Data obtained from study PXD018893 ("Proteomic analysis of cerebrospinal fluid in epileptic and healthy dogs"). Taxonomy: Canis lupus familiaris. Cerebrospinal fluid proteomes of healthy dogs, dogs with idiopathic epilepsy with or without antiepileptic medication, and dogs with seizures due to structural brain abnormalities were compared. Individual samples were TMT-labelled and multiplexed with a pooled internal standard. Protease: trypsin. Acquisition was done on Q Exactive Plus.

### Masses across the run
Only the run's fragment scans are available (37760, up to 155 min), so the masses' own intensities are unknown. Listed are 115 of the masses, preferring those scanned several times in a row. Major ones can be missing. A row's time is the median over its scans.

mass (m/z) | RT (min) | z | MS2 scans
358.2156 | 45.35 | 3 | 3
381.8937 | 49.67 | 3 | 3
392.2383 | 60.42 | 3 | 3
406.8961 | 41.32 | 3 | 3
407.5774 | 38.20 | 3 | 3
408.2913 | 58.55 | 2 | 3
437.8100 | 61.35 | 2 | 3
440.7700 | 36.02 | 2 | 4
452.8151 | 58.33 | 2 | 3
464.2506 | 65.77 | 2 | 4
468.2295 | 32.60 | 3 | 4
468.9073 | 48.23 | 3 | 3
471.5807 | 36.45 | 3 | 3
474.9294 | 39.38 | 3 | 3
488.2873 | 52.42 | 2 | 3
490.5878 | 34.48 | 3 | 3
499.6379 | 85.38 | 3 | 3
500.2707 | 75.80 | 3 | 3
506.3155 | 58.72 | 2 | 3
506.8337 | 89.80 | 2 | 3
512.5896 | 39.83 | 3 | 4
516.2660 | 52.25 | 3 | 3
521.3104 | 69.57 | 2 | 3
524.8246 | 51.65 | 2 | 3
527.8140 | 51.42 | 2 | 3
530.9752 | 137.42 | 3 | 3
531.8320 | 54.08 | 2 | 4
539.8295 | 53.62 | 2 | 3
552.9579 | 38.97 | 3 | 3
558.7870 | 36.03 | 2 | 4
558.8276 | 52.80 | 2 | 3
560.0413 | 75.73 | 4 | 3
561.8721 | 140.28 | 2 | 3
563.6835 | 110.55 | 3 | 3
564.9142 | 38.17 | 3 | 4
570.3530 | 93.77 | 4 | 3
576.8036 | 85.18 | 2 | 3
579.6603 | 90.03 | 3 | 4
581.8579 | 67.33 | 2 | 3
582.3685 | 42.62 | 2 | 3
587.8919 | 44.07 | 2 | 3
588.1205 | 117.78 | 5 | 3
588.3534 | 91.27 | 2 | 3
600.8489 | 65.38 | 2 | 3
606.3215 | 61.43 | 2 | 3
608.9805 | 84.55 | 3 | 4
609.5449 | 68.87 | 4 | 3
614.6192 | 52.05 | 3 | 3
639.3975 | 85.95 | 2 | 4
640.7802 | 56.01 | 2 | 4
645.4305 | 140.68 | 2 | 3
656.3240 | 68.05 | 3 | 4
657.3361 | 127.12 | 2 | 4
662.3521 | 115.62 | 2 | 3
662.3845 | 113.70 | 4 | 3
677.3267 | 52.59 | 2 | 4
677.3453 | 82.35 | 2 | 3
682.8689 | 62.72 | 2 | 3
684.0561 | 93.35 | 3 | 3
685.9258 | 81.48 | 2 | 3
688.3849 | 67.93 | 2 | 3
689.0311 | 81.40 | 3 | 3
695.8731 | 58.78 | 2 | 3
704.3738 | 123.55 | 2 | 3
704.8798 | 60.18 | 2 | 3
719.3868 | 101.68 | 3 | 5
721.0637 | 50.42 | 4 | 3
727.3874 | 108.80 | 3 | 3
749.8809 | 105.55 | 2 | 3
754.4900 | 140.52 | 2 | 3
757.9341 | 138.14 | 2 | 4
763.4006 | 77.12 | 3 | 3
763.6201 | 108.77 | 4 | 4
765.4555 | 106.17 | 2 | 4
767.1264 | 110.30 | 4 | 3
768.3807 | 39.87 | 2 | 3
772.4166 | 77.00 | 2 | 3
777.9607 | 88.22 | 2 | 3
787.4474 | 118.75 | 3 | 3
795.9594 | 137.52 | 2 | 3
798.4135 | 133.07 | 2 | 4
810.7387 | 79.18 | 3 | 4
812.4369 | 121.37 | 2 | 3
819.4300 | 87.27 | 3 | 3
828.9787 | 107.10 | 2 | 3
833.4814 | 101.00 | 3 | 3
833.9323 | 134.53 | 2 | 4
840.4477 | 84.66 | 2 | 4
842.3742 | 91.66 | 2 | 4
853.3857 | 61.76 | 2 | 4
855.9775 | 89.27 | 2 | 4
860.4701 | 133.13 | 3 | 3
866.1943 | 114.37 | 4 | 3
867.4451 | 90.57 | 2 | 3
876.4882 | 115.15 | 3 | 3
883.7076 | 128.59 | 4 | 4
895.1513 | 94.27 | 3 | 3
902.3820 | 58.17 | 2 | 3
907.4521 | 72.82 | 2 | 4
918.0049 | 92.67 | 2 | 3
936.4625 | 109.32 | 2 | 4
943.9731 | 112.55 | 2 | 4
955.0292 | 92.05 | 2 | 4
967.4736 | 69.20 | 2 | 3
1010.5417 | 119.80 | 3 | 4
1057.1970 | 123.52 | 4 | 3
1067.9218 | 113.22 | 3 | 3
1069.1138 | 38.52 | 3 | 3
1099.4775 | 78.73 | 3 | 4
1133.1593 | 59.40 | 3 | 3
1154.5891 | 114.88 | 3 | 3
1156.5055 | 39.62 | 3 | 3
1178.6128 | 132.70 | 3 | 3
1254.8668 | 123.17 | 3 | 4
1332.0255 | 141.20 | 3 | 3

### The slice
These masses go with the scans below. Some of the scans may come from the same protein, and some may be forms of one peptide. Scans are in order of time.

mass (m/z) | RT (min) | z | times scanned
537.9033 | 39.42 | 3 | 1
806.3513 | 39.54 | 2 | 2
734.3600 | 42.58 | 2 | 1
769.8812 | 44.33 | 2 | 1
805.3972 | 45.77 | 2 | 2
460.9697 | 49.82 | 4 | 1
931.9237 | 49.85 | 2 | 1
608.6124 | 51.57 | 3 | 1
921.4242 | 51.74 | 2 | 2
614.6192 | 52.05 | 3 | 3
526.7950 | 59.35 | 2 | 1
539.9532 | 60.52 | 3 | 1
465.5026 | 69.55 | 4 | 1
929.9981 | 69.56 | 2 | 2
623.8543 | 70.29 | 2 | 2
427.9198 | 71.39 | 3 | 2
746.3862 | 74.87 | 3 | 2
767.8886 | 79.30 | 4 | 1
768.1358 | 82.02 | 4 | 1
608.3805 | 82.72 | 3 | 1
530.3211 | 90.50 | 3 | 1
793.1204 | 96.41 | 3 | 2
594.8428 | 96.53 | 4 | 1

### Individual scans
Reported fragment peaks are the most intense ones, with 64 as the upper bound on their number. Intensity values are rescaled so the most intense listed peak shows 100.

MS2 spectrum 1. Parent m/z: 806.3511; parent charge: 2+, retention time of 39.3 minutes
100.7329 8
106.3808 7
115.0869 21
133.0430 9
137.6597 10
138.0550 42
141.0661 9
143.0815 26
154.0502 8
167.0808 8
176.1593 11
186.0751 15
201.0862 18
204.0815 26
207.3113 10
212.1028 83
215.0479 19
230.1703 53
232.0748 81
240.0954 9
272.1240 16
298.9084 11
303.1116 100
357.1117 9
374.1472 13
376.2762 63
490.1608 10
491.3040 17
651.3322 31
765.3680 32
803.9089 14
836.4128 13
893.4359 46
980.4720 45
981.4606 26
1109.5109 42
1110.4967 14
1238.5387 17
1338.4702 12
Identified fragments: [(376.2762, "y1"), (491.3040, "y2"), (651.3322, "y3"), (765.3680, "y4"), (836.4128, "y5"), (893.4359, "y6"), (980.4720, "y7"), (1109.5109, "y8"), (1238.5387, "y9"), (232.0748, "b2"), (303.1116, "b3"), (374.1472, "b4"), (204.0815, "a2"), (115.0869, "int. AA-28"), (143.0815, "int. AA"), (201.0862, "int. AE"), (272.1240, "int. AAE"), (133.0430, "imm C(cam)"), (230.1703, "tag ion")]
Peptide candidates:
1) AC[Carbamidomethyl]AAEESGANC[Carbamidomethyl]DK[TMT6plex] (secure)

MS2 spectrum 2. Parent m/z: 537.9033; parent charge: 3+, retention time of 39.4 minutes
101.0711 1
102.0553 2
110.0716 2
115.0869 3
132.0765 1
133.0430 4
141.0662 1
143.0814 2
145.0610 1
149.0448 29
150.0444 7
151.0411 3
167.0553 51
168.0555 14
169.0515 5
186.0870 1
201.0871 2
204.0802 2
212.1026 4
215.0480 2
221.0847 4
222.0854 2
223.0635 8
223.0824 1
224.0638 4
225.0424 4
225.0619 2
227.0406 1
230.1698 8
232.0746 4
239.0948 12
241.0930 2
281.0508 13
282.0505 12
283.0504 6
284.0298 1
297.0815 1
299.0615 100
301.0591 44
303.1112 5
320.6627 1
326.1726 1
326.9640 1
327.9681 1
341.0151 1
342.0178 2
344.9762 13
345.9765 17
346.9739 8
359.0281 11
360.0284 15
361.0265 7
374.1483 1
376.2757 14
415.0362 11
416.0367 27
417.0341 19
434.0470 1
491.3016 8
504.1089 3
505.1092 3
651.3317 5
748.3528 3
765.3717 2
Same neutral mass as scan 1, in a different charge state and at about the same time. Shared peaks include that scan's b2, b3, b4, y1, y2, y3 and y4.
Identified fragments: [(376.2757, "y1"), (491.3016, "y2"), (651.3317, "y3"), (326.1726, "y3^2"), (765.3717, "y4"), (232.0746, "b2"), (303.1112, "b3"), (374.1483, "b4"), (748.3528, "y4-17"), (204.0802, "a2"), (102.0553, "imm E"), (133.0430, "imm C(cam)"), (230.1698, "tag ion")]
Peptide candidates:
1) AC[Carbamidomethyl]AAEESGANC[Carbamidomethyl]DK[TMT6plex] (probable)

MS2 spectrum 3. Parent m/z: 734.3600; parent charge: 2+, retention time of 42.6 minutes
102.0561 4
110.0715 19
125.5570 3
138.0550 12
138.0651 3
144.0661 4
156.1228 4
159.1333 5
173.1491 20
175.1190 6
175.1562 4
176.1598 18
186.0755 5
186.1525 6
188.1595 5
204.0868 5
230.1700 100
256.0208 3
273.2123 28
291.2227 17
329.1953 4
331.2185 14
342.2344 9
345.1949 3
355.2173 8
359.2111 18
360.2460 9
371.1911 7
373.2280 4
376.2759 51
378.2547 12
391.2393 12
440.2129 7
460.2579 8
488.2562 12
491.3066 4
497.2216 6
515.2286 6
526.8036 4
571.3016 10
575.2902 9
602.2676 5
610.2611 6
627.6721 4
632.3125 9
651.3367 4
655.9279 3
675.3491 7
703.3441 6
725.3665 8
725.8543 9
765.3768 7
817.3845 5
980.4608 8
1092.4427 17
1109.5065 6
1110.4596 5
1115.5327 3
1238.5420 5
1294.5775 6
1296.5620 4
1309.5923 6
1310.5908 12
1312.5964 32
Relative to scan 1, the neutral mass is about 143.98 Da lighter. The peaks in common include scan 1's y1, y2, y3, y4, y7 and y8.
Identified fragments: [(376.2759, "y1"), (491.3066, "y2"), (651.3367, "y3"), (765.3768, "y4"), (980.4608, "y7"), (1109.5065, "y8"), (359.2111, "b1"), (488.2562, "b2"), (575.2902, "b3"), (632.3125, "b4"), (703.3441, "b5"), (817.3845, "b6"), (1092.4427, "b8"), (331.2185, "a1"), (460.2579, "a2"), (675.3491, "a5"), (725.3665, "parent-18^2"), (725.8543, "parent-17^2"), (102.0561, "imm E"), (230.1700, "tag ion")]
Peptide candidates:
1) [TMT6plex]-EESGANC[Carbamidomethyl]DK[TMT6plex] (secure)

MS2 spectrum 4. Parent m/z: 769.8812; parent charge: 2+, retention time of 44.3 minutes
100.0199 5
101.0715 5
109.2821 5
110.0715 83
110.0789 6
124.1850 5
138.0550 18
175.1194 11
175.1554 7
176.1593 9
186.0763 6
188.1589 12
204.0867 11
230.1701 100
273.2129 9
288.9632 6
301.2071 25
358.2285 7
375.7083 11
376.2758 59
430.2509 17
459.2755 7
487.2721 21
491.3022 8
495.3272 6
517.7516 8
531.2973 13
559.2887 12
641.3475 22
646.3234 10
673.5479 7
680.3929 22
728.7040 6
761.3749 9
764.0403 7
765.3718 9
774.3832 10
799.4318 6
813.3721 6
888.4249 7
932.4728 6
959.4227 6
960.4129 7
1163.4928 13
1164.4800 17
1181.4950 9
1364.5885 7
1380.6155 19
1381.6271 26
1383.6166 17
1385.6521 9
Relative to scan 3, the neutral mass is about 71.04 Da heavier. Shared peaks include scan 3's y1, y2 and y4. Moved by the same mass: that scan's b1 to 430.2509 (b2 here), b2 to 559.2887 (b3 here), b3 to 646.3234 (b4 here), b5 to 774.3832 (b6 here), b6 to 888.4249 (b7 here).
Identified fragments: [(376.2758, "y1"), (491.3022, "y2"), (765.3718, "y4"), (301.2071, "b1"), (430.2509, "b2"), (559.2887, "b3"), (646.3234, "b4"), (774.3832, "b6"), (888.4249, "b7"), (1163.4928, "b9"), (273.2129, "a1"), (531.2973, "a3"), (230.1701, "tag ion")]
Peptide candidates:
1) [TMT6plex]-AEESGANC[Carbamidomethyl]DK[TMT6plex] (secure)

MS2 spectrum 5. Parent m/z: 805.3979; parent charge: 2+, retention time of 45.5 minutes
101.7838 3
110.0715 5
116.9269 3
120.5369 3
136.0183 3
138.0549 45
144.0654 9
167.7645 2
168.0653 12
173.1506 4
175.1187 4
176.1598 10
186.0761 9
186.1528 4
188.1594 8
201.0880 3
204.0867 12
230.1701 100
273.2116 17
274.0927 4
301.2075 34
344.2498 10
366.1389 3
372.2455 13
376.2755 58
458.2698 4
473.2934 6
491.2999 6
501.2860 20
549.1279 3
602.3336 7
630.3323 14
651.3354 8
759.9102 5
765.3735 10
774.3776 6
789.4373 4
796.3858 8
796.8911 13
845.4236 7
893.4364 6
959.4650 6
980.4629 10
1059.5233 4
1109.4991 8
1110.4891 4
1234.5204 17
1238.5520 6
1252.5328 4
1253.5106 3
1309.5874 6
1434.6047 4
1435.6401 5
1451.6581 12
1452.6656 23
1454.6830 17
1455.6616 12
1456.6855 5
Against scan 1, the neutral mass is about 1.91 Da lighter. The peaks in common include that scan's y1, y2, y3, y4, y6, y7, y8 and y9. Shifted by that mass: scan 1's b3 to 301.2075 (b1 here), b4 to 372.2455 (b2 here).
Identified fragments: [(376.2755, "y1"), (491.2999, "y2"), (651.3354, "y3"), (765.3735, "y4"), (893.4364, "y6"), (980.4629, "y7"), (1109.4991, "y8"), (1238.5520, "y9"), (1309.5874, "y10"), (301.2075, "b1"), (372.2455, "b2"), (501.2860, "b3"), (630.3323, "b4"), (774.3776, "b6"), (845.4236, "b7"), (959.4650, "b8"), (1234.5204, "b10"), (273.2116, "a1"), (344.2498, "a2"), (473.2934, "a3"), (602.3336, "a4"), (796.3858, "parent-18^2"), (796.8911, "parent-17^2"), (201.0880, "int. AE"), (230.1701, "tag ion")]
Peptide candidates:
1) [TMT6plex]-AAEESGANC[Carbamidomethyl]DK[TMT6plex] (secure)

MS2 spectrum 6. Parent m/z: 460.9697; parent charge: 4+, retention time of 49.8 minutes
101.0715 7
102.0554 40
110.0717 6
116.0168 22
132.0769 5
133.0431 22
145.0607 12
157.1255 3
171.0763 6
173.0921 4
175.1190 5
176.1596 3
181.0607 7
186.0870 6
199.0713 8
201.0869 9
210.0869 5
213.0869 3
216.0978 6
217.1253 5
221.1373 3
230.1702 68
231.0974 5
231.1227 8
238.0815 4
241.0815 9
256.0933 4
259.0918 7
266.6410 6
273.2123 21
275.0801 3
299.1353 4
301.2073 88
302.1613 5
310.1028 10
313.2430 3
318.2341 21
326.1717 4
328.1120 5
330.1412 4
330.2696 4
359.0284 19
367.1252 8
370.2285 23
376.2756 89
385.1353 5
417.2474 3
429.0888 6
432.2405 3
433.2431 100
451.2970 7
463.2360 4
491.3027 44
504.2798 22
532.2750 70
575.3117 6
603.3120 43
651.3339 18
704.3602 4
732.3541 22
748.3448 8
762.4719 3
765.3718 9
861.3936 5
Relative to scan 2, the neutral mass is about 229.16 Da heavier. Shared peaks include scan 2's y1, y2, y3, y3^2 and y4. Moved by the same mass: scan 2's b3 to 532.2750, b4 to 603.3120.
Identified fragments: [(376.2756, "y1"), (491.3027, "y2"), (651.3339, "y3"), (326.1717, "y3^2"), (765.3718, "y4"), (301.2073, "b1"), (532.2750, "b3"), (603.3120, "b4"), (732.3541, "b5"), (861.3936, "b6"), (748.3448, "y4-17"), (273.2123, "a1"), (433.2431, "a2"), (504.2798, "a3"), (704.3602, "a5"), (145.0607, "int. SG"), (173.0921, "int. AE-28"), (186.0870, "int. AN"), (201.0869, "int. AE"), (216.0978, "int. SGA"), (231.0974, "int. EE-28"), (241.0815, "int. EE-18"), (259.0918, "int. EE"), (275.0801, "int. NC[Carbamidomethyl]"), (330.1412, "int. SGAN"), (102.0554, "imm E"), (133.0431, "imm C(cam)"), (230.1702, "tag ion")]
Peptide candidates:
1) [TMT6plex]-AC[Carbamidomethyl]AAEESGANC[Carbamidomethyl]DK[TMT6plex] (secure)

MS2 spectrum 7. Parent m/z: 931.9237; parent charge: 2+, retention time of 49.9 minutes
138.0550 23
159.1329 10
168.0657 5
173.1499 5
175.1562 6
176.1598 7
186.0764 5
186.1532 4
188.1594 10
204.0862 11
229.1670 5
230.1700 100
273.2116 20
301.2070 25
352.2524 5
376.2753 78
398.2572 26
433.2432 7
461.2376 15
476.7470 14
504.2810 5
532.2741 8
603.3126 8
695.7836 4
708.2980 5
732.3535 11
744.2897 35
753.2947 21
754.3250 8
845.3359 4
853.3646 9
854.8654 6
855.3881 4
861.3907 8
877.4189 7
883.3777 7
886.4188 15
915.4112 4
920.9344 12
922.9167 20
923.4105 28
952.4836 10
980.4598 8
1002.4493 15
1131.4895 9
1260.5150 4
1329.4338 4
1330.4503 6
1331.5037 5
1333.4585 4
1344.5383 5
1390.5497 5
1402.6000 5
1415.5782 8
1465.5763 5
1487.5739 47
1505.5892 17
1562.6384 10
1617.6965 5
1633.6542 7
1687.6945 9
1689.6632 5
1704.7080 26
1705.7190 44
Compared with scan 6, this peptide measures about 21.98 Da heavier. The peaks in common include that scan's b1, b3, b4, b5 and y1. Shifted by that mass: that scan's b6 to 883.3777.
Identified fragments: [(376.2753, "y1"), (980.4598, "y7"), (1131.4895, "y8"), (1402.6000, "y11"), (1562.6384, "y12"), (301.2070, "b1"), (461.2376, "b2"), (532.2741, "b3"), (603.3126, "b4"), (732.3535, "b5"), (883.3777, "b6"), (1487.5739, "b12"), (273.2116, "a1"), (433.2432, "a2"), (504.2810, "a3"), (855.3881, "a6"), (922.9167, "parent-18^2"), (923.4105, "parent-17^2"), (230.1700, "tag ion")]
Peptide candidates:
1) [TMT6plex]-AC[Carbamidomethyl]AAEESGANC[Carbamidomethyl]DK[TMT6plex] + a sodium ion in place of a proton (+21.982 Da) (site open) (probable)

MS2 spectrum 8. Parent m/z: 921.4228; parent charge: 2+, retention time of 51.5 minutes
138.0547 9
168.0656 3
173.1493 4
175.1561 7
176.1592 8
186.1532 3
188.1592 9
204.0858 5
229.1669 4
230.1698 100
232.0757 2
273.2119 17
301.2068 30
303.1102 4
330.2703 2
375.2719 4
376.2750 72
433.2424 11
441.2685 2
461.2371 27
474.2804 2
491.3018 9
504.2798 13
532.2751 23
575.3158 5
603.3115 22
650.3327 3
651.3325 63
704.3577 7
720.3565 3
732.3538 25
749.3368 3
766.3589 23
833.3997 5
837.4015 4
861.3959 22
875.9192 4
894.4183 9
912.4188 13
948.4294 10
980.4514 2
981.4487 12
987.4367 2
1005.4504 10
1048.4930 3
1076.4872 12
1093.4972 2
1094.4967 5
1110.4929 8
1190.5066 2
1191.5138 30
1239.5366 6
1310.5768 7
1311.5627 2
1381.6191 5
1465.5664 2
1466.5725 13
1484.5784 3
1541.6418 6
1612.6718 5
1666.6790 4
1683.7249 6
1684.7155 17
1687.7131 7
Compared with scan 6, this peptide measures about 0.98 Da heavier. Shared peaks include scan 6's b1, b3, b4, b5, b6, y1, y2 and y3. Moved by the same mass: that scan's y4 to 766.3589.
Identified fragments: [(376.2750, "y1"), (491.3018, "y2"), (651.3325, "y3"), (766.3589, "y4"), (837.4015, "y5"), (894.4183, "y6"), (981.4487, "y7"), (1110.4929, "y8"), (1239.5366, "y9"), (1310.5768, "y10"), (1381.6191, "y11"), (1541.6418, "y12"), (301.2068, "b1"), (461.2371, "b2"), (532.2751, "b3"), (603.3115, "b4"), (732.3538, "b5"), (861.3959, "b6"), (948.4294, "b7"), (1005.4504, "b8"), (1076.4872, "b9"), (1191.5138, "b10"), (1466.5725, "b12"), (474.2804, "y2-17"), (749.3368, "y4-17"), (987.4367, "b8-18"), (273.2119, "a1"), (433.2424, "a2"), (504.2798, "a3"), (575.3158, "a4"), (704.3577, "a5"), (833.3997, "a6"), (1048.4930, "a9"), (912.4188, "parent-18^2"), (232.0757, "int. C[Carbamidomethyl]A"), (303.1102, "int. C[Carbamidomethyl]AA"), (230.1698, "tag ion")]
Peptide candidates:
1) [TMT6plex]-AC[Carbamidomethyl]AAEESGAN[Deamidated]C[Carbamidomethyl]DK[TMT6plex] (secure)

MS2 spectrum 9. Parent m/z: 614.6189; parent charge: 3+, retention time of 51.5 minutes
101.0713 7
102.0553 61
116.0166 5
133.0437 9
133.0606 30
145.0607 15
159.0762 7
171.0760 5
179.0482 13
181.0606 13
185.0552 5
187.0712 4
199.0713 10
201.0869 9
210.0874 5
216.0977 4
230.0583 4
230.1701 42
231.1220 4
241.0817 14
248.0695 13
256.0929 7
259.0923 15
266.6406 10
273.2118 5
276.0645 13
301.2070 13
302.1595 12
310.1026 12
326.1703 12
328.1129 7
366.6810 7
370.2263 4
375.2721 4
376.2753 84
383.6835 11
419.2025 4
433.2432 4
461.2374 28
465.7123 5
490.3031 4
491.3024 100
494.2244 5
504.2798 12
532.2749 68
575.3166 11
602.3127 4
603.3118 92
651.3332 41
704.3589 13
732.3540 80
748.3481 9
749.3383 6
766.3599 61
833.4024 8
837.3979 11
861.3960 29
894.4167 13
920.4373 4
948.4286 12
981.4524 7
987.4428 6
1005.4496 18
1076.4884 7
The same neutral mass as scan 8, in a different charge state and at about the same time. Shared peaks include scan 8's b9, y1, y2, y3, y4, y5, y6 and y7.
Identified fragments: [(376.2753, "y1"), (491.3024, "y2"), (651.3332, "y3"), (326.1703, "y3^2"), (766.3599, "y4"), (383.6835, "y4^2"), (837.3979, "y5"), (419.2025, "y5^2"), (894.4167, "y6"), (981.4524, "y7"), (301.2070, "b1"), (461.2374, "b2"), (532.2749, "b3"), (603.3118, "b4"), (732.3540, "b5"), (861.3960, "b6"), (948.4286, "b7"), (1005.4496, "b8"), (1076.4884, "b9"), (748.3481, "y4-18"), (749.3383, "y4-17"), (987.4428, "b8-18"), (273.2118, "a1"), (433.2432, "a2"), (504.2798, "a3"), (575.3166, "a4"), (704.3589, "a5"), (833.4024, "a6"), (920.4373, "a7"), (145.0607, "int. SG"), (159.0762, "int. AN[Deamidated]-28"), (187.0712, "int. AN[Deamidated]"), (201.0869, "int. AE"), (216.0977, "int. SGA"), (241.0817, "int. EE-18"), (248.0695, "int. N[Deamidated]C[Carbamidomethyl]-28"), (259.0923, "int. EE"), (276.0645, "int. N[Deamidated]C[Carbamidomethyl]"), (102.0553, "imm E"), (133.0437, "imm C(cam)"), (230.1701, "tag ion")]
Peptide candidates:
1) [TMT6plex]-AC[Carbamidomethyl]AAEESGAN[Deamidated]C[Carbamidomethyl]DK[TMT6plex] (secure)

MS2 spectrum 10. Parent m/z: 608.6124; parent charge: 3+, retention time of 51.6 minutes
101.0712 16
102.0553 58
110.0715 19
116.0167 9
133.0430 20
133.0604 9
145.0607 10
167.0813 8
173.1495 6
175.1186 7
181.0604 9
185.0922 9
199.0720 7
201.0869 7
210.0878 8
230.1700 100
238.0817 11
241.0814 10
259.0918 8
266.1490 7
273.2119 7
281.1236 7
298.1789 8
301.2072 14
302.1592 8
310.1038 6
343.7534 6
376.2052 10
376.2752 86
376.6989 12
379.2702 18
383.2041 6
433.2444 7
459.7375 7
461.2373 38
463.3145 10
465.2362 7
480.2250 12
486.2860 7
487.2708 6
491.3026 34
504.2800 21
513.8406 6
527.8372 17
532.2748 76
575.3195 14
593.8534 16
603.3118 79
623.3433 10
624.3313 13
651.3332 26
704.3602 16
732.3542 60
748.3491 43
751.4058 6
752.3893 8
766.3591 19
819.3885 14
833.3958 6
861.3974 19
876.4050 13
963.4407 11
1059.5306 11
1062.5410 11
Against scan 6, this peptide measures about 17.03 Da lighter. Recurring here: scan 6's b1, b3, b4, b5, b6, y1, y2 and y3. Shifted by that mass: scan 6's y4 to 748.3491.
Identified fragments: [(376.2752, "y1"), (491.3026, "y2"), (651.3332, "y3"), (748.3491, "y4"), (819.3885, "y5"), (876.4050, "y6"), (963.4407, "y7"), (301.2072, "b1"), (461.2373, "b2"), (532.2748, "b3"), (603.3118, "b4"), (732.3542, "b5"), (861.3974, "b6"), (273.2119, "a1"), (433.2444, "a2"), (504.2800, "a3"), (575.3195, "a4"), (704.3602, "a5"), (145.0607, "int. SG"), (201.0869, "int. AE"), (241.0814, "int. EE-18"), (259.0918, "int. EE"), (102.0553, "imm E"), (133.0430, "imm C(cam)"), (230.1700, "tag ion")]
Peptide candidates:
1) [TMT6plex]-AC[Carbamidomethyl]AAEESGAN[Ammonia-loss]C[Carbamidomethyl]DK[TMT6plex] (favoured)

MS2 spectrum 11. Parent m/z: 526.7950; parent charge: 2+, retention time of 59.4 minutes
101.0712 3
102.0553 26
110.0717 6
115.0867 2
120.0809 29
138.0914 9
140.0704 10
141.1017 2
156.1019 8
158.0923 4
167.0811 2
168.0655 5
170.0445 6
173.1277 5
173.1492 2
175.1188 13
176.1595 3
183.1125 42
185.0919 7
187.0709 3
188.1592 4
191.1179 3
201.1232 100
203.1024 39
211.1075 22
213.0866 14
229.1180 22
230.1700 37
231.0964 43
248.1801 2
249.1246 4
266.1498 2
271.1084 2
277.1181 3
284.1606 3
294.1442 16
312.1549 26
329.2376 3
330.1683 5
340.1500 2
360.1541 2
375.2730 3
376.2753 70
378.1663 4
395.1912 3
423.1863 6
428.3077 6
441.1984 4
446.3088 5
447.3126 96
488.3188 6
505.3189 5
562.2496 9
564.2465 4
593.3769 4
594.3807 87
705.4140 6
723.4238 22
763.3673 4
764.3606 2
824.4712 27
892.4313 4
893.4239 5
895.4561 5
Identified fragments: [(376.2753, "y1"), (447.3126, "y2"), (594.3807, "y3"), (723.4238, "y4"), (824.4712, "y5"), (229.1180, "b2"), (330.1683, "b3"), (705.4140, "y4-18"), (211.1075, "b2-18"), (312.1549, "b3-18"), (441.1984, "b4-18"), (102.0553, "a1"), (201.1232, "a2"), (203.1024, "int. TE-28"), (213.0866, "int. TE-18"), (231.0964, "int. TE"), (249.1246, "int. EF-28"), (277.1181, "int. EF"), (360.1541, "int. TEF-18"), (378.1663, "int. TEF"), (120.0809, "imm F"), (230.1700, "tag ion")]
Peptide candidates:
1) EVTEFAK[TMT6plex] (secure)

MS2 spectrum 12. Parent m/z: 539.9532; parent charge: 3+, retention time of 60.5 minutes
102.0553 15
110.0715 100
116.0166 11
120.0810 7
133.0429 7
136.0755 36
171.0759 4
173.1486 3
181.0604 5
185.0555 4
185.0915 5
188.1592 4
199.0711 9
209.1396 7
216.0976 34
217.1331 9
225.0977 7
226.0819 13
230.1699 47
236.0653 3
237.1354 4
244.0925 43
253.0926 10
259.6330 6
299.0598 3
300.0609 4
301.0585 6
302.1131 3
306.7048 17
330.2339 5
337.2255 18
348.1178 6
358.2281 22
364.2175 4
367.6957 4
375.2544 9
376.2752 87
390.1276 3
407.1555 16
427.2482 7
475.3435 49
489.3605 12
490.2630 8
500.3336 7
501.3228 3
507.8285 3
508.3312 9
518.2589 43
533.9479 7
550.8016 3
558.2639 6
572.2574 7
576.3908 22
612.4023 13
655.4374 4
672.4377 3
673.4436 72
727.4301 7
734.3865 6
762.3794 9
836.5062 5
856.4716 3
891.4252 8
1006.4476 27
Identified fragments: [(376.2752, "y1"), (475.3435, "y2"), (612.4023, "y3"), (306.7048, "y3^2"), (727.4301, "y4"), (364.2175, "y4^2"), (856.4716, "y5"), (550.8016, "y7^2"), (358.2281, "b1"), (518.2589, "b2"), (762.3794, "b4"), (891.4252, "b5"), (1006.4476, "b6"), (572.2574, "b7^2"), (330.2339, "a1"), (490.2630, "a2"), (734.3865, "a4"), (533.9479, "parent-18^3"), (209.1396, "int. HV-28"), (225.0977, "int. DH-28"), (237.1354, "int. HV"), (253.0926, "int. DH"), (102.0553, "imm E"), (110.0715, "imm H"), (120.0810, "imm F"), (133.0429, "imm C(cam)"), (230.1699, "tag ion")]
Peptide candidates:
1) [TMT6plex]-QC[Carbamidomethyl]PFEDHVK[TMT6plex] (secure)

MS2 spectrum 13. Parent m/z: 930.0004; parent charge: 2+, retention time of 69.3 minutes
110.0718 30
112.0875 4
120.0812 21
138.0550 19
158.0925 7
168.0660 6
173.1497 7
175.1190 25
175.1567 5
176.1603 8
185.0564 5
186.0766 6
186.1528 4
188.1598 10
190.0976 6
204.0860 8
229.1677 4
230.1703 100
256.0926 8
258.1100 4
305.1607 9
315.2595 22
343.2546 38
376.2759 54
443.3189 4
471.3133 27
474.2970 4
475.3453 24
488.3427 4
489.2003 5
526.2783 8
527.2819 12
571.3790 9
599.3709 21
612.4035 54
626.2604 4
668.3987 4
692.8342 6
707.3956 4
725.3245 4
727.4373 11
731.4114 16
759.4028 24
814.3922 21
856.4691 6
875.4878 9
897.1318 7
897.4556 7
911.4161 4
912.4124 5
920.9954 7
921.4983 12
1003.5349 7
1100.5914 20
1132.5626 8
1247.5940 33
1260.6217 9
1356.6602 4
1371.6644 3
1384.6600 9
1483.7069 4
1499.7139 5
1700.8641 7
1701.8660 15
Relative to scan 12, this peptide measures about 241.15 Da heavier. Recurring here: that scan's y1, y2, y3 and y4. Moved by the same mass: scan 12's b1 to 599.3709 (b3 here), b2 to 759.4028 (b4 here), b4 to 1003.5349 (b6 here), b5 to 1132.5626 (b7 here), b6 to 1247.5940 (b8 here).
Identified fragments: [(376.2759, "y1"), (475.3453, "y2"), (612.4035, "y3"), (727.4373, "y4"), (1100.5914, "y7"), (1260.6217, "y8"), (343.2546, "b1"), (471.3133, "b2"), (599.3709, "b3"), (759.4028, "b4"), (856.4691, "b5"), (1003.5349, "b6"), (1132.5626, "b7"), (1247.5940, "b8"), (1384.6600, "b9"), (692.8342, "b9^2"), (1483.7069, "b10"), (1371.6644, "y9-17"), (1499.7139, "y10-17"), (315.2595, "a1"), (443.3189, "a2"), (571.3790, "a3"), (731.4114, "a4"), (1356.6602, "a9"), (920.9954, "parent-18^2"), (921.4983, "parent-17^2"), (489.2003, "int. PFED"), (626.2604, "int. PFEDH"), (725.3245, "int. PFEDHV"), (110.0718, "imm H"), (120.0812, "imm F"), (230.1703, "tag ion")]
Peptide candidates:
1) [TMT6plex]-LQQC[Carbamidomethyl]PFEDHVK[TMT6plex] (secure)

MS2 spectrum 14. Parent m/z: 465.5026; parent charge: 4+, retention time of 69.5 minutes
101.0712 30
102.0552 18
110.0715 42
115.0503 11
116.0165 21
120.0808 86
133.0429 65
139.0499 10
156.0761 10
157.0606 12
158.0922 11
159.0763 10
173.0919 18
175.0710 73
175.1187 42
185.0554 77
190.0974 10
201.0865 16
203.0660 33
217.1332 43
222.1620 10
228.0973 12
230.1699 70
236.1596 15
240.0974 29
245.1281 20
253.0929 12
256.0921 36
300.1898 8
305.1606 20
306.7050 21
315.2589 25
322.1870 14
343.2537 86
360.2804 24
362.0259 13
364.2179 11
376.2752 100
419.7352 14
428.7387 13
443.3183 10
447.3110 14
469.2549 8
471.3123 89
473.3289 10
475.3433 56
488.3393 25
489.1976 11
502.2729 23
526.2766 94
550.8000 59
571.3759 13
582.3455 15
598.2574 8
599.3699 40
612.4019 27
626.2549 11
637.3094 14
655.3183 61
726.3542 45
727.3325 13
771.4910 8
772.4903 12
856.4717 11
The same neutral mass as scan 13, at another charge and at about the same time. Recurring here: that scan's b1, b2, b3, y1, y2 and y3.
Identified fragments: [(376.2752, "y1"), (475.3433, "y2"), (612.4019, "y3"), (306.7050, "y3^2"), (364.2179, "y4^2"), (428.7387, "y5^2"), (502.2729, "y6^2"), (550.8000, "y7^2"), (343.2537, "b1"), (471.3123, "b2"), (599.3699, "b3"), (419.7352, "y5-18^2"), (582.3455, "b3-17"), (315.2589, "a1"), (443.3183, "a2"), (571.3759, "a3"), (489.1976, "int. PFED"), (626.2549, "int. PFEDH"), (101.0712, "imm Q"), (102.0552, "imm E"), (110.0715, "imm H"), (120.0808, "imm F"), (133.0429, "imm C(cam)"), (230.1699, "tag ion")]
Peptide candidates:
1) [TMT6plex]-LQQC[Carbamidomethyl]PFEDHVK[TMT6plex] (secure)

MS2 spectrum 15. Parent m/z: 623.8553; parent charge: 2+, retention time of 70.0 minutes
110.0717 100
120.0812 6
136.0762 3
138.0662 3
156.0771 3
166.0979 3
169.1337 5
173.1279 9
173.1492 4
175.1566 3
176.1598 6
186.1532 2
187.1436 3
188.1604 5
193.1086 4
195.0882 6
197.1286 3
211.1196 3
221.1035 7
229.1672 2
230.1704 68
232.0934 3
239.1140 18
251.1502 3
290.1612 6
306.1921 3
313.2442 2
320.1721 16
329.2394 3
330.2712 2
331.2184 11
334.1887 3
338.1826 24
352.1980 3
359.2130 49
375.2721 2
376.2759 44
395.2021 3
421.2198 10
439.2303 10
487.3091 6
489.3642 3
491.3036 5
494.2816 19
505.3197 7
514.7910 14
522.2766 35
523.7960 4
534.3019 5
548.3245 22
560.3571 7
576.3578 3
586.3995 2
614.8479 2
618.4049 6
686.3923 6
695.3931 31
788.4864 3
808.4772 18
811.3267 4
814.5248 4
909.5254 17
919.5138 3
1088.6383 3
Identified fragments: [(376.2759, "y1"), (491.3036, "y2"), (548.3245, "y3"), (695.3931, "y4"), (808.4772, "y5"), (909.5254, "y6"), (523.7960, "y7^2"), (338.1826, "b3"), (439.2303, "b4"), (514.7910, "y7-18^2"), (320.1721, "b3-18"), (421.2198, "b4-18"), (534.3019, "b5-18"), (173.1279, "a2"), (614.8479, "parent-18^2"), (211.1196, "int. HT-28"), (221.1035, "int. HT-18"), (239.1140, "int. HT"), (251.1502, "int. LH"), (334.1887, "int. LHT-18"), (352.1980, "int. LHT"), (110.0717, "imm H"), (120.0812, "imm F"), (230.1704, "tag ion")]
Peptide candidates:
1) SLHTLFGDK[TMT6plex] (secure)

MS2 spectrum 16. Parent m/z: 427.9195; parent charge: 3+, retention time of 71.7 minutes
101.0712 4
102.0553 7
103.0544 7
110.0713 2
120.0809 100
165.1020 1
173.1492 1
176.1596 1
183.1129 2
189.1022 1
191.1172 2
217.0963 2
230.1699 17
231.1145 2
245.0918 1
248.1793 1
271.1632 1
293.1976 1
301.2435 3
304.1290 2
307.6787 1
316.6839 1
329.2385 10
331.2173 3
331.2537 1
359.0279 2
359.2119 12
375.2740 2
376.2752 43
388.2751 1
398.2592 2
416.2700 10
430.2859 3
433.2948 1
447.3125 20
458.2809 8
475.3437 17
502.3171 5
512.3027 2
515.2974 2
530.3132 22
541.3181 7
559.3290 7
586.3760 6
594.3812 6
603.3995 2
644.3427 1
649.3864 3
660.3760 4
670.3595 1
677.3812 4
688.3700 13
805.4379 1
Compared with scan 11, this peptide measures about 229.16 Da heavier. Shared peaks include scan 11's y1, y2 and y3. Moved by the same mass: scan 11's b2 to 458.2809, b3 to 559.3290.
Identified fragments: [(376.2752, "y1"), (447.3125, "y2"), (594.3812, "y3"), (359.2119, "b1"), (458.2809, "b2"), (559.3290, "b3"), (688.3700, "b4"), (541.3181, "b3-18"), (670.3595, "b4-18"), (331.2173, "a1"), (430.2859, "a2"), (660.3760, "a4"), (102.0553, "imm E"), (120.0809, "imm F"), (230.1699, "tag ion")]
Peptide candidates:
1) [TMT6plex]-EVTEFAK[TMT6plex] (secure)

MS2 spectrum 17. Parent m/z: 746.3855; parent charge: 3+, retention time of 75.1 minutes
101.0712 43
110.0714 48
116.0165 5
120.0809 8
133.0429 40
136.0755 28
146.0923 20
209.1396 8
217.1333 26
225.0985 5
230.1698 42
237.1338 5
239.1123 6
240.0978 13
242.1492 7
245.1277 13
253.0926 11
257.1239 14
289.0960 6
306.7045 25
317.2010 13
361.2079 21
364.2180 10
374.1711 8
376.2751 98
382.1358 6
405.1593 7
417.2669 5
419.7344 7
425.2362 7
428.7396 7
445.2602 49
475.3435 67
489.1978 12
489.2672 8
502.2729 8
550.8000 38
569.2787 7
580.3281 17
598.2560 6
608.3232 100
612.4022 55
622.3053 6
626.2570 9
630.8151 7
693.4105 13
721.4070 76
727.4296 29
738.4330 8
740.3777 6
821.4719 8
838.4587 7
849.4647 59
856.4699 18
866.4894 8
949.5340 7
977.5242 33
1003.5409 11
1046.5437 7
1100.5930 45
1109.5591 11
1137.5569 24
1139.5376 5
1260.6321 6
Compared with scan 13, the neutral mass is about 378.15 Da heavier. The peaks in common include that scan's y1, y2, y3, y4, y7 and y8. Shifted by that mass: that scan's b1 to 721.4070 (b4 here), b2 to 849.4647 (b5 here), b3 to 977.5242 (b6 here), b4 to 1137.5569 (b7 here).
Identified fragments: [(376.2751, "y1"), (475.3435, "y2"), (612.4022, "y3"), (306.7045, "y3^2"), (727.4296, "y4"), (364.2180, "y4^2"), (856.4699, "y5"), (428.7396, "y5^2"), (1003.5409, "y6"), (502.2729, "y6^2"), (1100.5930, "y7"), (550.8000, "y7^2"), (1260.6321, "y8"), (630.8151, "y8^2"), (317.2010, "b1"), (445.2602, "b2"), (608.3232, "b3"), (721.4070, "b4"), (849.4647, "b5"), (977.5242, "b6"), (1137.5569, "b7"), (838.4587, "y5-18"), (419.7344, "y5-18^2"), (622.3053, "y8-17^2"), (417.2669, "a2"), (580.3281, "a3"), (693.4105, "a4"), (821.4719, "a5"), (949.5340, "a6"), (1109.5591, "a7"), (740.3777, "parent-18^3"), (209.1396, "int. HV-28"), (217.1333, "int. PF-28"), (225.0985, "int. DH-28"), (237.1338, "int. HV"), (242.1492, "int. LQ"), (245.1277, "int. PF"), (253.0926, "int. DH"), (257.1239, "int. QQ"), (289.0960, "int. QC[Carbamidomethyl]"), (374.1711, "int. PFE"), (382.1358, "int. EDH"), (405.1593, "int. C[Carbamidomethyl]PF"), (489.1978, "int. PFED"), (626.2570, "int. PFEDH"), (101.0712, "imm Q"), (110.0714, "imm H"), (120.0809, "imm F"), (133.0429, "imm C(cam)"), (136.0755, "imm Y"), (230.1698, "tag ion")]
Peptide candidates:
1) [TMT6plex]-SQYLQQC[Carbamidomethyl]PFEDHVK[TMT6plex] (secure)

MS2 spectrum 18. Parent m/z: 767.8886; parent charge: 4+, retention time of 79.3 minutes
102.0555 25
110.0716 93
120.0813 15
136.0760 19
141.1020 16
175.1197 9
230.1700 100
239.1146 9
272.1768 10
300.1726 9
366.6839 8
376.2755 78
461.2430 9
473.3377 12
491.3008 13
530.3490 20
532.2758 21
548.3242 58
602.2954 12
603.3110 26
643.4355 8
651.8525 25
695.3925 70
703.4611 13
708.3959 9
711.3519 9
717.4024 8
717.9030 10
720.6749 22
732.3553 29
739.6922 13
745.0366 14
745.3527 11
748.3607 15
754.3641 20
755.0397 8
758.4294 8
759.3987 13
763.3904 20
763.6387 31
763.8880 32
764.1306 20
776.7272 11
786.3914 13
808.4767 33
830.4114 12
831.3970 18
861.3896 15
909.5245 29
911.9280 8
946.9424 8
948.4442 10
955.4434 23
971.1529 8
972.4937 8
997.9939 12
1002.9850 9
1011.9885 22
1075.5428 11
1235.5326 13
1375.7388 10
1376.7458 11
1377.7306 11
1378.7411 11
Against scan 6, the neutral mass is about 1227.68 Da heavier. Shared peaks include scan 6's b3, b4, b5, b6, y1 and y2.
Identified fragments: [(376.2755, "y1"), (491.3008, "y2"), (548.3242, "y3"), (695.3925, "y4"), (808.4767, "y5"), (909.5245, "y6"), (461.2430, "b2"), (532.2758, "b3"), (603.3110, "b4"), (732.3553, "b5"), (861.3896, "b6"), (911.9280, "b13^2"), (955.4434, "b14^2"), (1011.9885, "b15^2"), (720.6749, "b16^3"), (754.3641, "b17^3"), (1002.9850, "b15-18^2"), (763.3904, "parent-18^4"), (763.6387, "parent-17^4"), (239.1146, "int. HT"), (102.0555, "imm E"), (110.0716, "imm H"), (120.0813, "imm F"), (230.1700, "tag ion"), (763.8880, "parent-17^4 iso1")]
Peptide candidates:
1) [TMT6plex]-AC[Carbamidomethyl]AAEESGANC[Carbamidomethyl]DK[TMT6plex]SLHTLFGDK[TMT6plex] (secure)

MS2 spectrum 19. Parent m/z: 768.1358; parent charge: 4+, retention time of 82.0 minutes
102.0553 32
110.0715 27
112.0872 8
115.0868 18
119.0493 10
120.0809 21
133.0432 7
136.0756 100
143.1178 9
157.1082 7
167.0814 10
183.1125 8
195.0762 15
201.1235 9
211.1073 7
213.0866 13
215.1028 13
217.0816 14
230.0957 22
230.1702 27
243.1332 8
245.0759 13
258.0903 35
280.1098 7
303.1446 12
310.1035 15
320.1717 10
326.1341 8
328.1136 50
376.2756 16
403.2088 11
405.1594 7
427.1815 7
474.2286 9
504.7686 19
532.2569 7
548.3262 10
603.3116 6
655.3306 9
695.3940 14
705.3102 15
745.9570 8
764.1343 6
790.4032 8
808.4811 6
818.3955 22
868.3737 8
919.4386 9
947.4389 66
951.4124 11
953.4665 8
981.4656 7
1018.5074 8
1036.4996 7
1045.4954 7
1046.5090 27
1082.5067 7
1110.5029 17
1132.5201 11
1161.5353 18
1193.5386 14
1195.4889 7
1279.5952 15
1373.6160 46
Identified fragments: [(376.2756, "y1"), (548.3262, "y3"), (695.3940, "y4"), (808.4811, "y5"), (603.3116, "b4"), (102.0553, "imm E"), (110.0715, "imm H"), (120.0809, "imm F"), (133.0432, "imm C(cam)"), (230.1702, "tag ion")]
Peptide candidates:
1) [TMT6plex]-AC[Carbamidomethyl]AAEESGAN[Deamidated]C[Carbamidomethyl]DK[TMT6plex]SLHTLFGDK[TMT6plex] (uncertain)

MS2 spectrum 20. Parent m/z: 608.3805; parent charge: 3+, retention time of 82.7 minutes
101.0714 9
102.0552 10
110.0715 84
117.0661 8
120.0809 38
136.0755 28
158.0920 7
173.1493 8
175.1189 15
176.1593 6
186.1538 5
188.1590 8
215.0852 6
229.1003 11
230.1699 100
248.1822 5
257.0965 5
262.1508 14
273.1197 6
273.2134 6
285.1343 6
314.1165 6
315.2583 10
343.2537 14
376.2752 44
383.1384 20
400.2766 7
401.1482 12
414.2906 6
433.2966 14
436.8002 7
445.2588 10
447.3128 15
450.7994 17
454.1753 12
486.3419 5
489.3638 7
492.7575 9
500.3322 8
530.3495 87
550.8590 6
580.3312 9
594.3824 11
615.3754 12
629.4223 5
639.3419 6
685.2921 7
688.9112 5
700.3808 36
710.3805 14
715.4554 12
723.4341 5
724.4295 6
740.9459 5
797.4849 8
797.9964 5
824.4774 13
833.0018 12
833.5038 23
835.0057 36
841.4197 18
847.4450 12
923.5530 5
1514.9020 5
Relative to scan 16, the neutral mass is about 541.38 Da heavier. Recurring here: scan 16's y1, y2 and y3.
Identified fragments: [(376.2752, "y1"), (447.3128, "y2"), (594.3824, "y3"), (723.4341, "y4"), (824.4774, "y5"), (923.5530, "y6"), (740.9459, "y9^2"), (343.2537, "b1"), (414.2906, "b2"), (450.7994, "b4^2"), (500.3322, "b5^2"), (550.8590, "b6^2"), (615.3754, "b7^2"), (688.9112, "b8^2"), (724.4295, "b9^2"), (315.2583, "a1"), (102.0552, "imm E"), (120.0809, "imm F"), (230.1699, "tag ion")]
Peptide candidates:
1) [TMT6plex]-LAK[TMT6plex]EVTEFAK[TMT6plex] (secure)
Probably mixed in: [TMT6plex]-GLGQDFHMATLYSR (3+, m/z 608.98): y1 175.1189, y2 262.1508, b2 400.2766, y5 639.3419, b5 700.3808, y6 710.3805, y7 841.4197, b6 847.4450

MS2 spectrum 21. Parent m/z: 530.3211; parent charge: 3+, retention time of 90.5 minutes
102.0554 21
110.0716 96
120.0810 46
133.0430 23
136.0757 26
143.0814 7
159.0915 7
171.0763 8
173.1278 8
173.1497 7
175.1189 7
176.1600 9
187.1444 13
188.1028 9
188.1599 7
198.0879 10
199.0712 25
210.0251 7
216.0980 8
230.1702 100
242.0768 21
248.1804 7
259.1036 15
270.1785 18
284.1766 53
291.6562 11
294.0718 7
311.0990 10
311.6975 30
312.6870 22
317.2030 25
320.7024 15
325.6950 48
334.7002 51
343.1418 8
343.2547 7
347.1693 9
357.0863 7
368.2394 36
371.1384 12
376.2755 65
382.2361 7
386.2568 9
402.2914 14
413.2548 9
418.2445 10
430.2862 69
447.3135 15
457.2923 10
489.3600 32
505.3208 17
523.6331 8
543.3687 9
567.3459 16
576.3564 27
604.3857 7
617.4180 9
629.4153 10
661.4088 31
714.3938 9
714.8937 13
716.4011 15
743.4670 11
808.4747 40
Identified fragments: [(489.3600, "y2"), (604.3857, "y3"), (661.4088, "y4"), (808.4747, "y5"), (317.2030, "b1"), (430.2862, "b2"), (567.3459, "b3"), (284.1766, "b3^2"), (334.7002, "b4^2"), (325.6950, "b4-18^2"), (382.2361, "b5-18^2"), (402.2914, "a2"), (110.0716, "imm H"), (120.0810, "imm F"), (230.1702, "tag ion")]
Peptide candidates:
1) [TMT6plex]-SLHTLFGDK[TMT6plex]L (secure)

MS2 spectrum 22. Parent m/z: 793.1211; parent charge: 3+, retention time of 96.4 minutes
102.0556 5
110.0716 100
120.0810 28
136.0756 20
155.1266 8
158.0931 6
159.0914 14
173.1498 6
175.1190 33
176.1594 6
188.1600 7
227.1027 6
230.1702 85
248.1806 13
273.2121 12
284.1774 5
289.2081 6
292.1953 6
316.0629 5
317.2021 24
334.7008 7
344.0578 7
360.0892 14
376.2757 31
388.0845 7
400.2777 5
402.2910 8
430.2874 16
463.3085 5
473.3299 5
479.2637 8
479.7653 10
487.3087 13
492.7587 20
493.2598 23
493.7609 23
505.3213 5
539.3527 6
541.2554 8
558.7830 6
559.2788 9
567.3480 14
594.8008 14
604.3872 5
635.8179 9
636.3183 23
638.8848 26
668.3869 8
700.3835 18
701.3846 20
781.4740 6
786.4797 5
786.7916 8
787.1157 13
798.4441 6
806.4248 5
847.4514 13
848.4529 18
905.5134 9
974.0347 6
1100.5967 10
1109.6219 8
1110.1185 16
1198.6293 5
Identified fragments: [(175.1190, "y1"), (806.4248, "y7"), (638.8848, "y9^2"), (798.4441, "y12^2"), (905.5134, "y14^2"), (974.0347, "y15^2"), (317.2021, "b1"), (430.2874, "b2"), (567.3480, "b3"), (284.1774, "b3^2"), (668.3869, "b4"), (334.7008, "b4^2"), (781.4740, "b5"), (1100.5967, "b8"), (158.0931, "y1-17"), (289.2081, "a1"), (402.2910, "a2"), (539.3527, "a3"), (786.7916, "parent-18^3"), (787.1157, "parent-17^3"), (110.0716, "imm H"), (120.0810, "imm F"), (230.1702, "tag ion")]
Peptide candidates:
1) [TMT6plex]-SLHTLFGDK[TMT6plex]LC[Carbamidomethyl]TVASLR with an M+1 precursor (secure)

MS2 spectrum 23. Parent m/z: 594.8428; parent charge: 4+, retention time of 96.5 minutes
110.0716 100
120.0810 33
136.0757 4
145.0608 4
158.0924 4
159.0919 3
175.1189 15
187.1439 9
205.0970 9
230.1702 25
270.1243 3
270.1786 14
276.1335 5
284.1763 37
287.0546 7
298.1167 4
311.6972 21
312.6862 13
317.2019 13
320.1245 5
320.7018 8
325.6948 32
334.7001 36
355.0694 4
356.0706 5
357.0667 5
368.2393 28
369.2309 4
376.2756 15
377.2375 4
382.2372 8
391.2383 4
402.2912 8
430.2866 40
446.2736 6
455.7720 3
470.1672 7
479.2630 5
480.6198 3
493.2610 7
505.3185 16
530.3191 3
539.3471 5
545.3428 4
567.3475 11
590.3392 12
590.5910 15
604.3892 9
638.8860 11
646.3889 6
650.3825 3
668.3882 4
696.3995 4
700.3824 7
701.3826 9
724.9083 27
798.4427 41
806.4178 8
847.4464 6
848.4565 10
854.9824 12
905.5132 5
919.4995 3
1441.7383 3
Compared with scan 21, the neutral mass is about 787.40 Da heavier. Recurring here: that scan's b1, b2, b3, b3^2 and b4^2.
Identified fragments: [(175.1189, "y1"), (446.2736, "y4"), (545.3428, "y5"), (646.3889, "y6"), (806.4178, "y7"), (919.4995, "y8"), (638.8860, "y9^2"), (696.3995, "y10^2"), (724.9083, "y11^2"), (798.4427, "y12^2"), (854.9824, "y13^2"), (905.5132, "y14^2"), (317.2019, "b1"), (430.2866, "b2"), (567.3475, "b3"), (284.1763, "b3^2"), (668.3882, "b4"), (334.7001, "b4^2"), (391.2383, "b5^2"), (158.0924, "y1-17"), (650.3825, "b4-18"), (325.6948, "b4-18^2"), (382.2372, "b5-18^2"), (455.7720, "b6-18^2"), (402.2912, "a2"), (539.3471, "a3"), (590.3392, "parent-18^4"), (590.5910, "parent-17^4"), (205.0970, "int. FG"), (320.1245, "int. FGD"), (110.0716, "imm H"), (120.0810, "imm F"), (230.1702, "tag ion")]
Peptide candidates:
1) [TMT6plex]-SLHTLFGDK[TMT6plex]LC[Carbamidomethyl]TVASLR (secure)

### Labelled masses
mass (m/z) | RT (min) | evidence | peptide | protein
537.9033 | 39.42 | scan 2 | AC[Carbamidomethyl]AAEESGANC[Carbamidomethyl]DK[TMT6plex] | ALB
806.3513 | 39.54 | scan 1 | AC[Carbamidomethyl]AAEESGANC[Carbamidomethyl]DK[TMT6plex] | ALB
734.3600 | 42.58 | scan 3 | [TMT6plex]-EESGANC[Carbamidomethyl]DK[TMT6plex] | ALB
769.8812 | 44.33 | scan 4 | [TMT6plex]-AEESGANC[Carbamidomethyl]DK[TMT6plex] | ALB
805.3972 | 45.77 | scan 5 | [TMT6plex]-AAEESGANC[Carbamidomethyl]DK[TMT6plex] | ALB
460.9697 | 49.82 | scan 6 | [TMT6plex]-AC[Carbamidomethyl]AAEESGANC[Carbamidomethyl]DK[TMT6plex] | ALB
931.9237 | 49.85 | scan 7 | [TMT6plex]-AC[Carbamidomethyl]AAEESGANC[Carbamidomethyl]DK[TMT6plex], carrying a sodium ion in place of a proton (+21.982 Da) at an undetermined site | ALB
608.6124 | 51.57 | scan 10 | [TMT6plex]-AC[Carbamidomethyl]AAEESGAN[Ammonia-loss]C[Carbamidomethyl]DK[TMT6plex] (uncertain) | ALB, if the peptide is right
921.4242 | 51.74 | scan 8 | [TMT6plex]-AC[Carbamidomethyl]AAEESGAN[Deamidated]C[Carbamidomethyl]DK[TMT6plex] | ALB
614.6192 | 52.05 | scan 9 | [TMT6plex]-AC[Carbamidomethyl]AAEESGAN[Deamidated]C[Carbamidomethyl]DK[TMT6plex] | ALB
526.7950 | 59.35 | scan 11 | EVTEFAK[TMT6plex] | ALB
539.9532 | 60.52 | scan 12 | [TMT6plex]-QC[Carbamidomethyl]PFEDHVK[TMT6plex] | ALB
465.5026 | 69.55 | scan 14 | [TMT6plex]-LQQC[Carbamidomethyl]PFEDHVK[TMT6plex] | ALB
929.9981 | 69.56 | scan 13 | [TMT6plex]-LQQC[Carbamidomethyl]PFEDHVK[TMT6plex] | ALB
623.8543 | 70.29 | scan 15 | SLHTLFGDK[TMT6plex] | ALB
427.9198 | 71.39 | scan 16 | [TMT6plex]-EVTEFAK[TMT6plex] | ALB
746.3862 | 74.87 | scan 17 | [TMT6plex]-SQYLQQC[Carbamidomethyl]PFEDHVK[TMT6plex] | ALB
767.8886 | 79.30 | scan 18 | [TMT6plex]-AC[Carbamidomethyl]AAEESGANC[Carbamidomethyl]DK[TMT6plex]SLHTLFGDK[TMT6plex] | ALB
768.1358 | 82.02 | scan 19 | [TMT6plex]-AC[Carbamidomethyl]AAEESGAN[Deamidated]C[Carbamidomethyl]DK[TMT6plex]SLHTLFGDK[TMT6plex] (only a guess) | ALB, if the peptide is right
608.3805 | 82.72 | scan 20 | [TMT6plex]-LAK[TMT6plex]EVTEFAK[TMT6plex] | ALB
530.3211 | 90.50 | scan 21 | [TMT6plex]-SLHTLFGDK[TMT6plex]L | ALB
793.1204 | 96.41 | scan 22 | [TMT6plex]-SLHTLFGDK[TMT6plex]LC[Carbamidomethyl]TVASLR with an M+1 precursor | ALB
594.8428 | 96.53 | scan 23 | [TMT6plex]-SLHTLFGDK[TMT6plex]LC[Carbamidomethyl]TVASLR | ALB

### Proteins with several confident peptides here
- Scans 1, 2, 3, 4, 5, 6, 7, 8, 9, 11, 12, 13, 14, 15, 16, 17, 18, 20, 21, 22 and 23: 13 peptides of Albumin (ALB, P49822). These scans cover residues 52-105 of its 608 residues. Scans 10 and 19 may belong here too.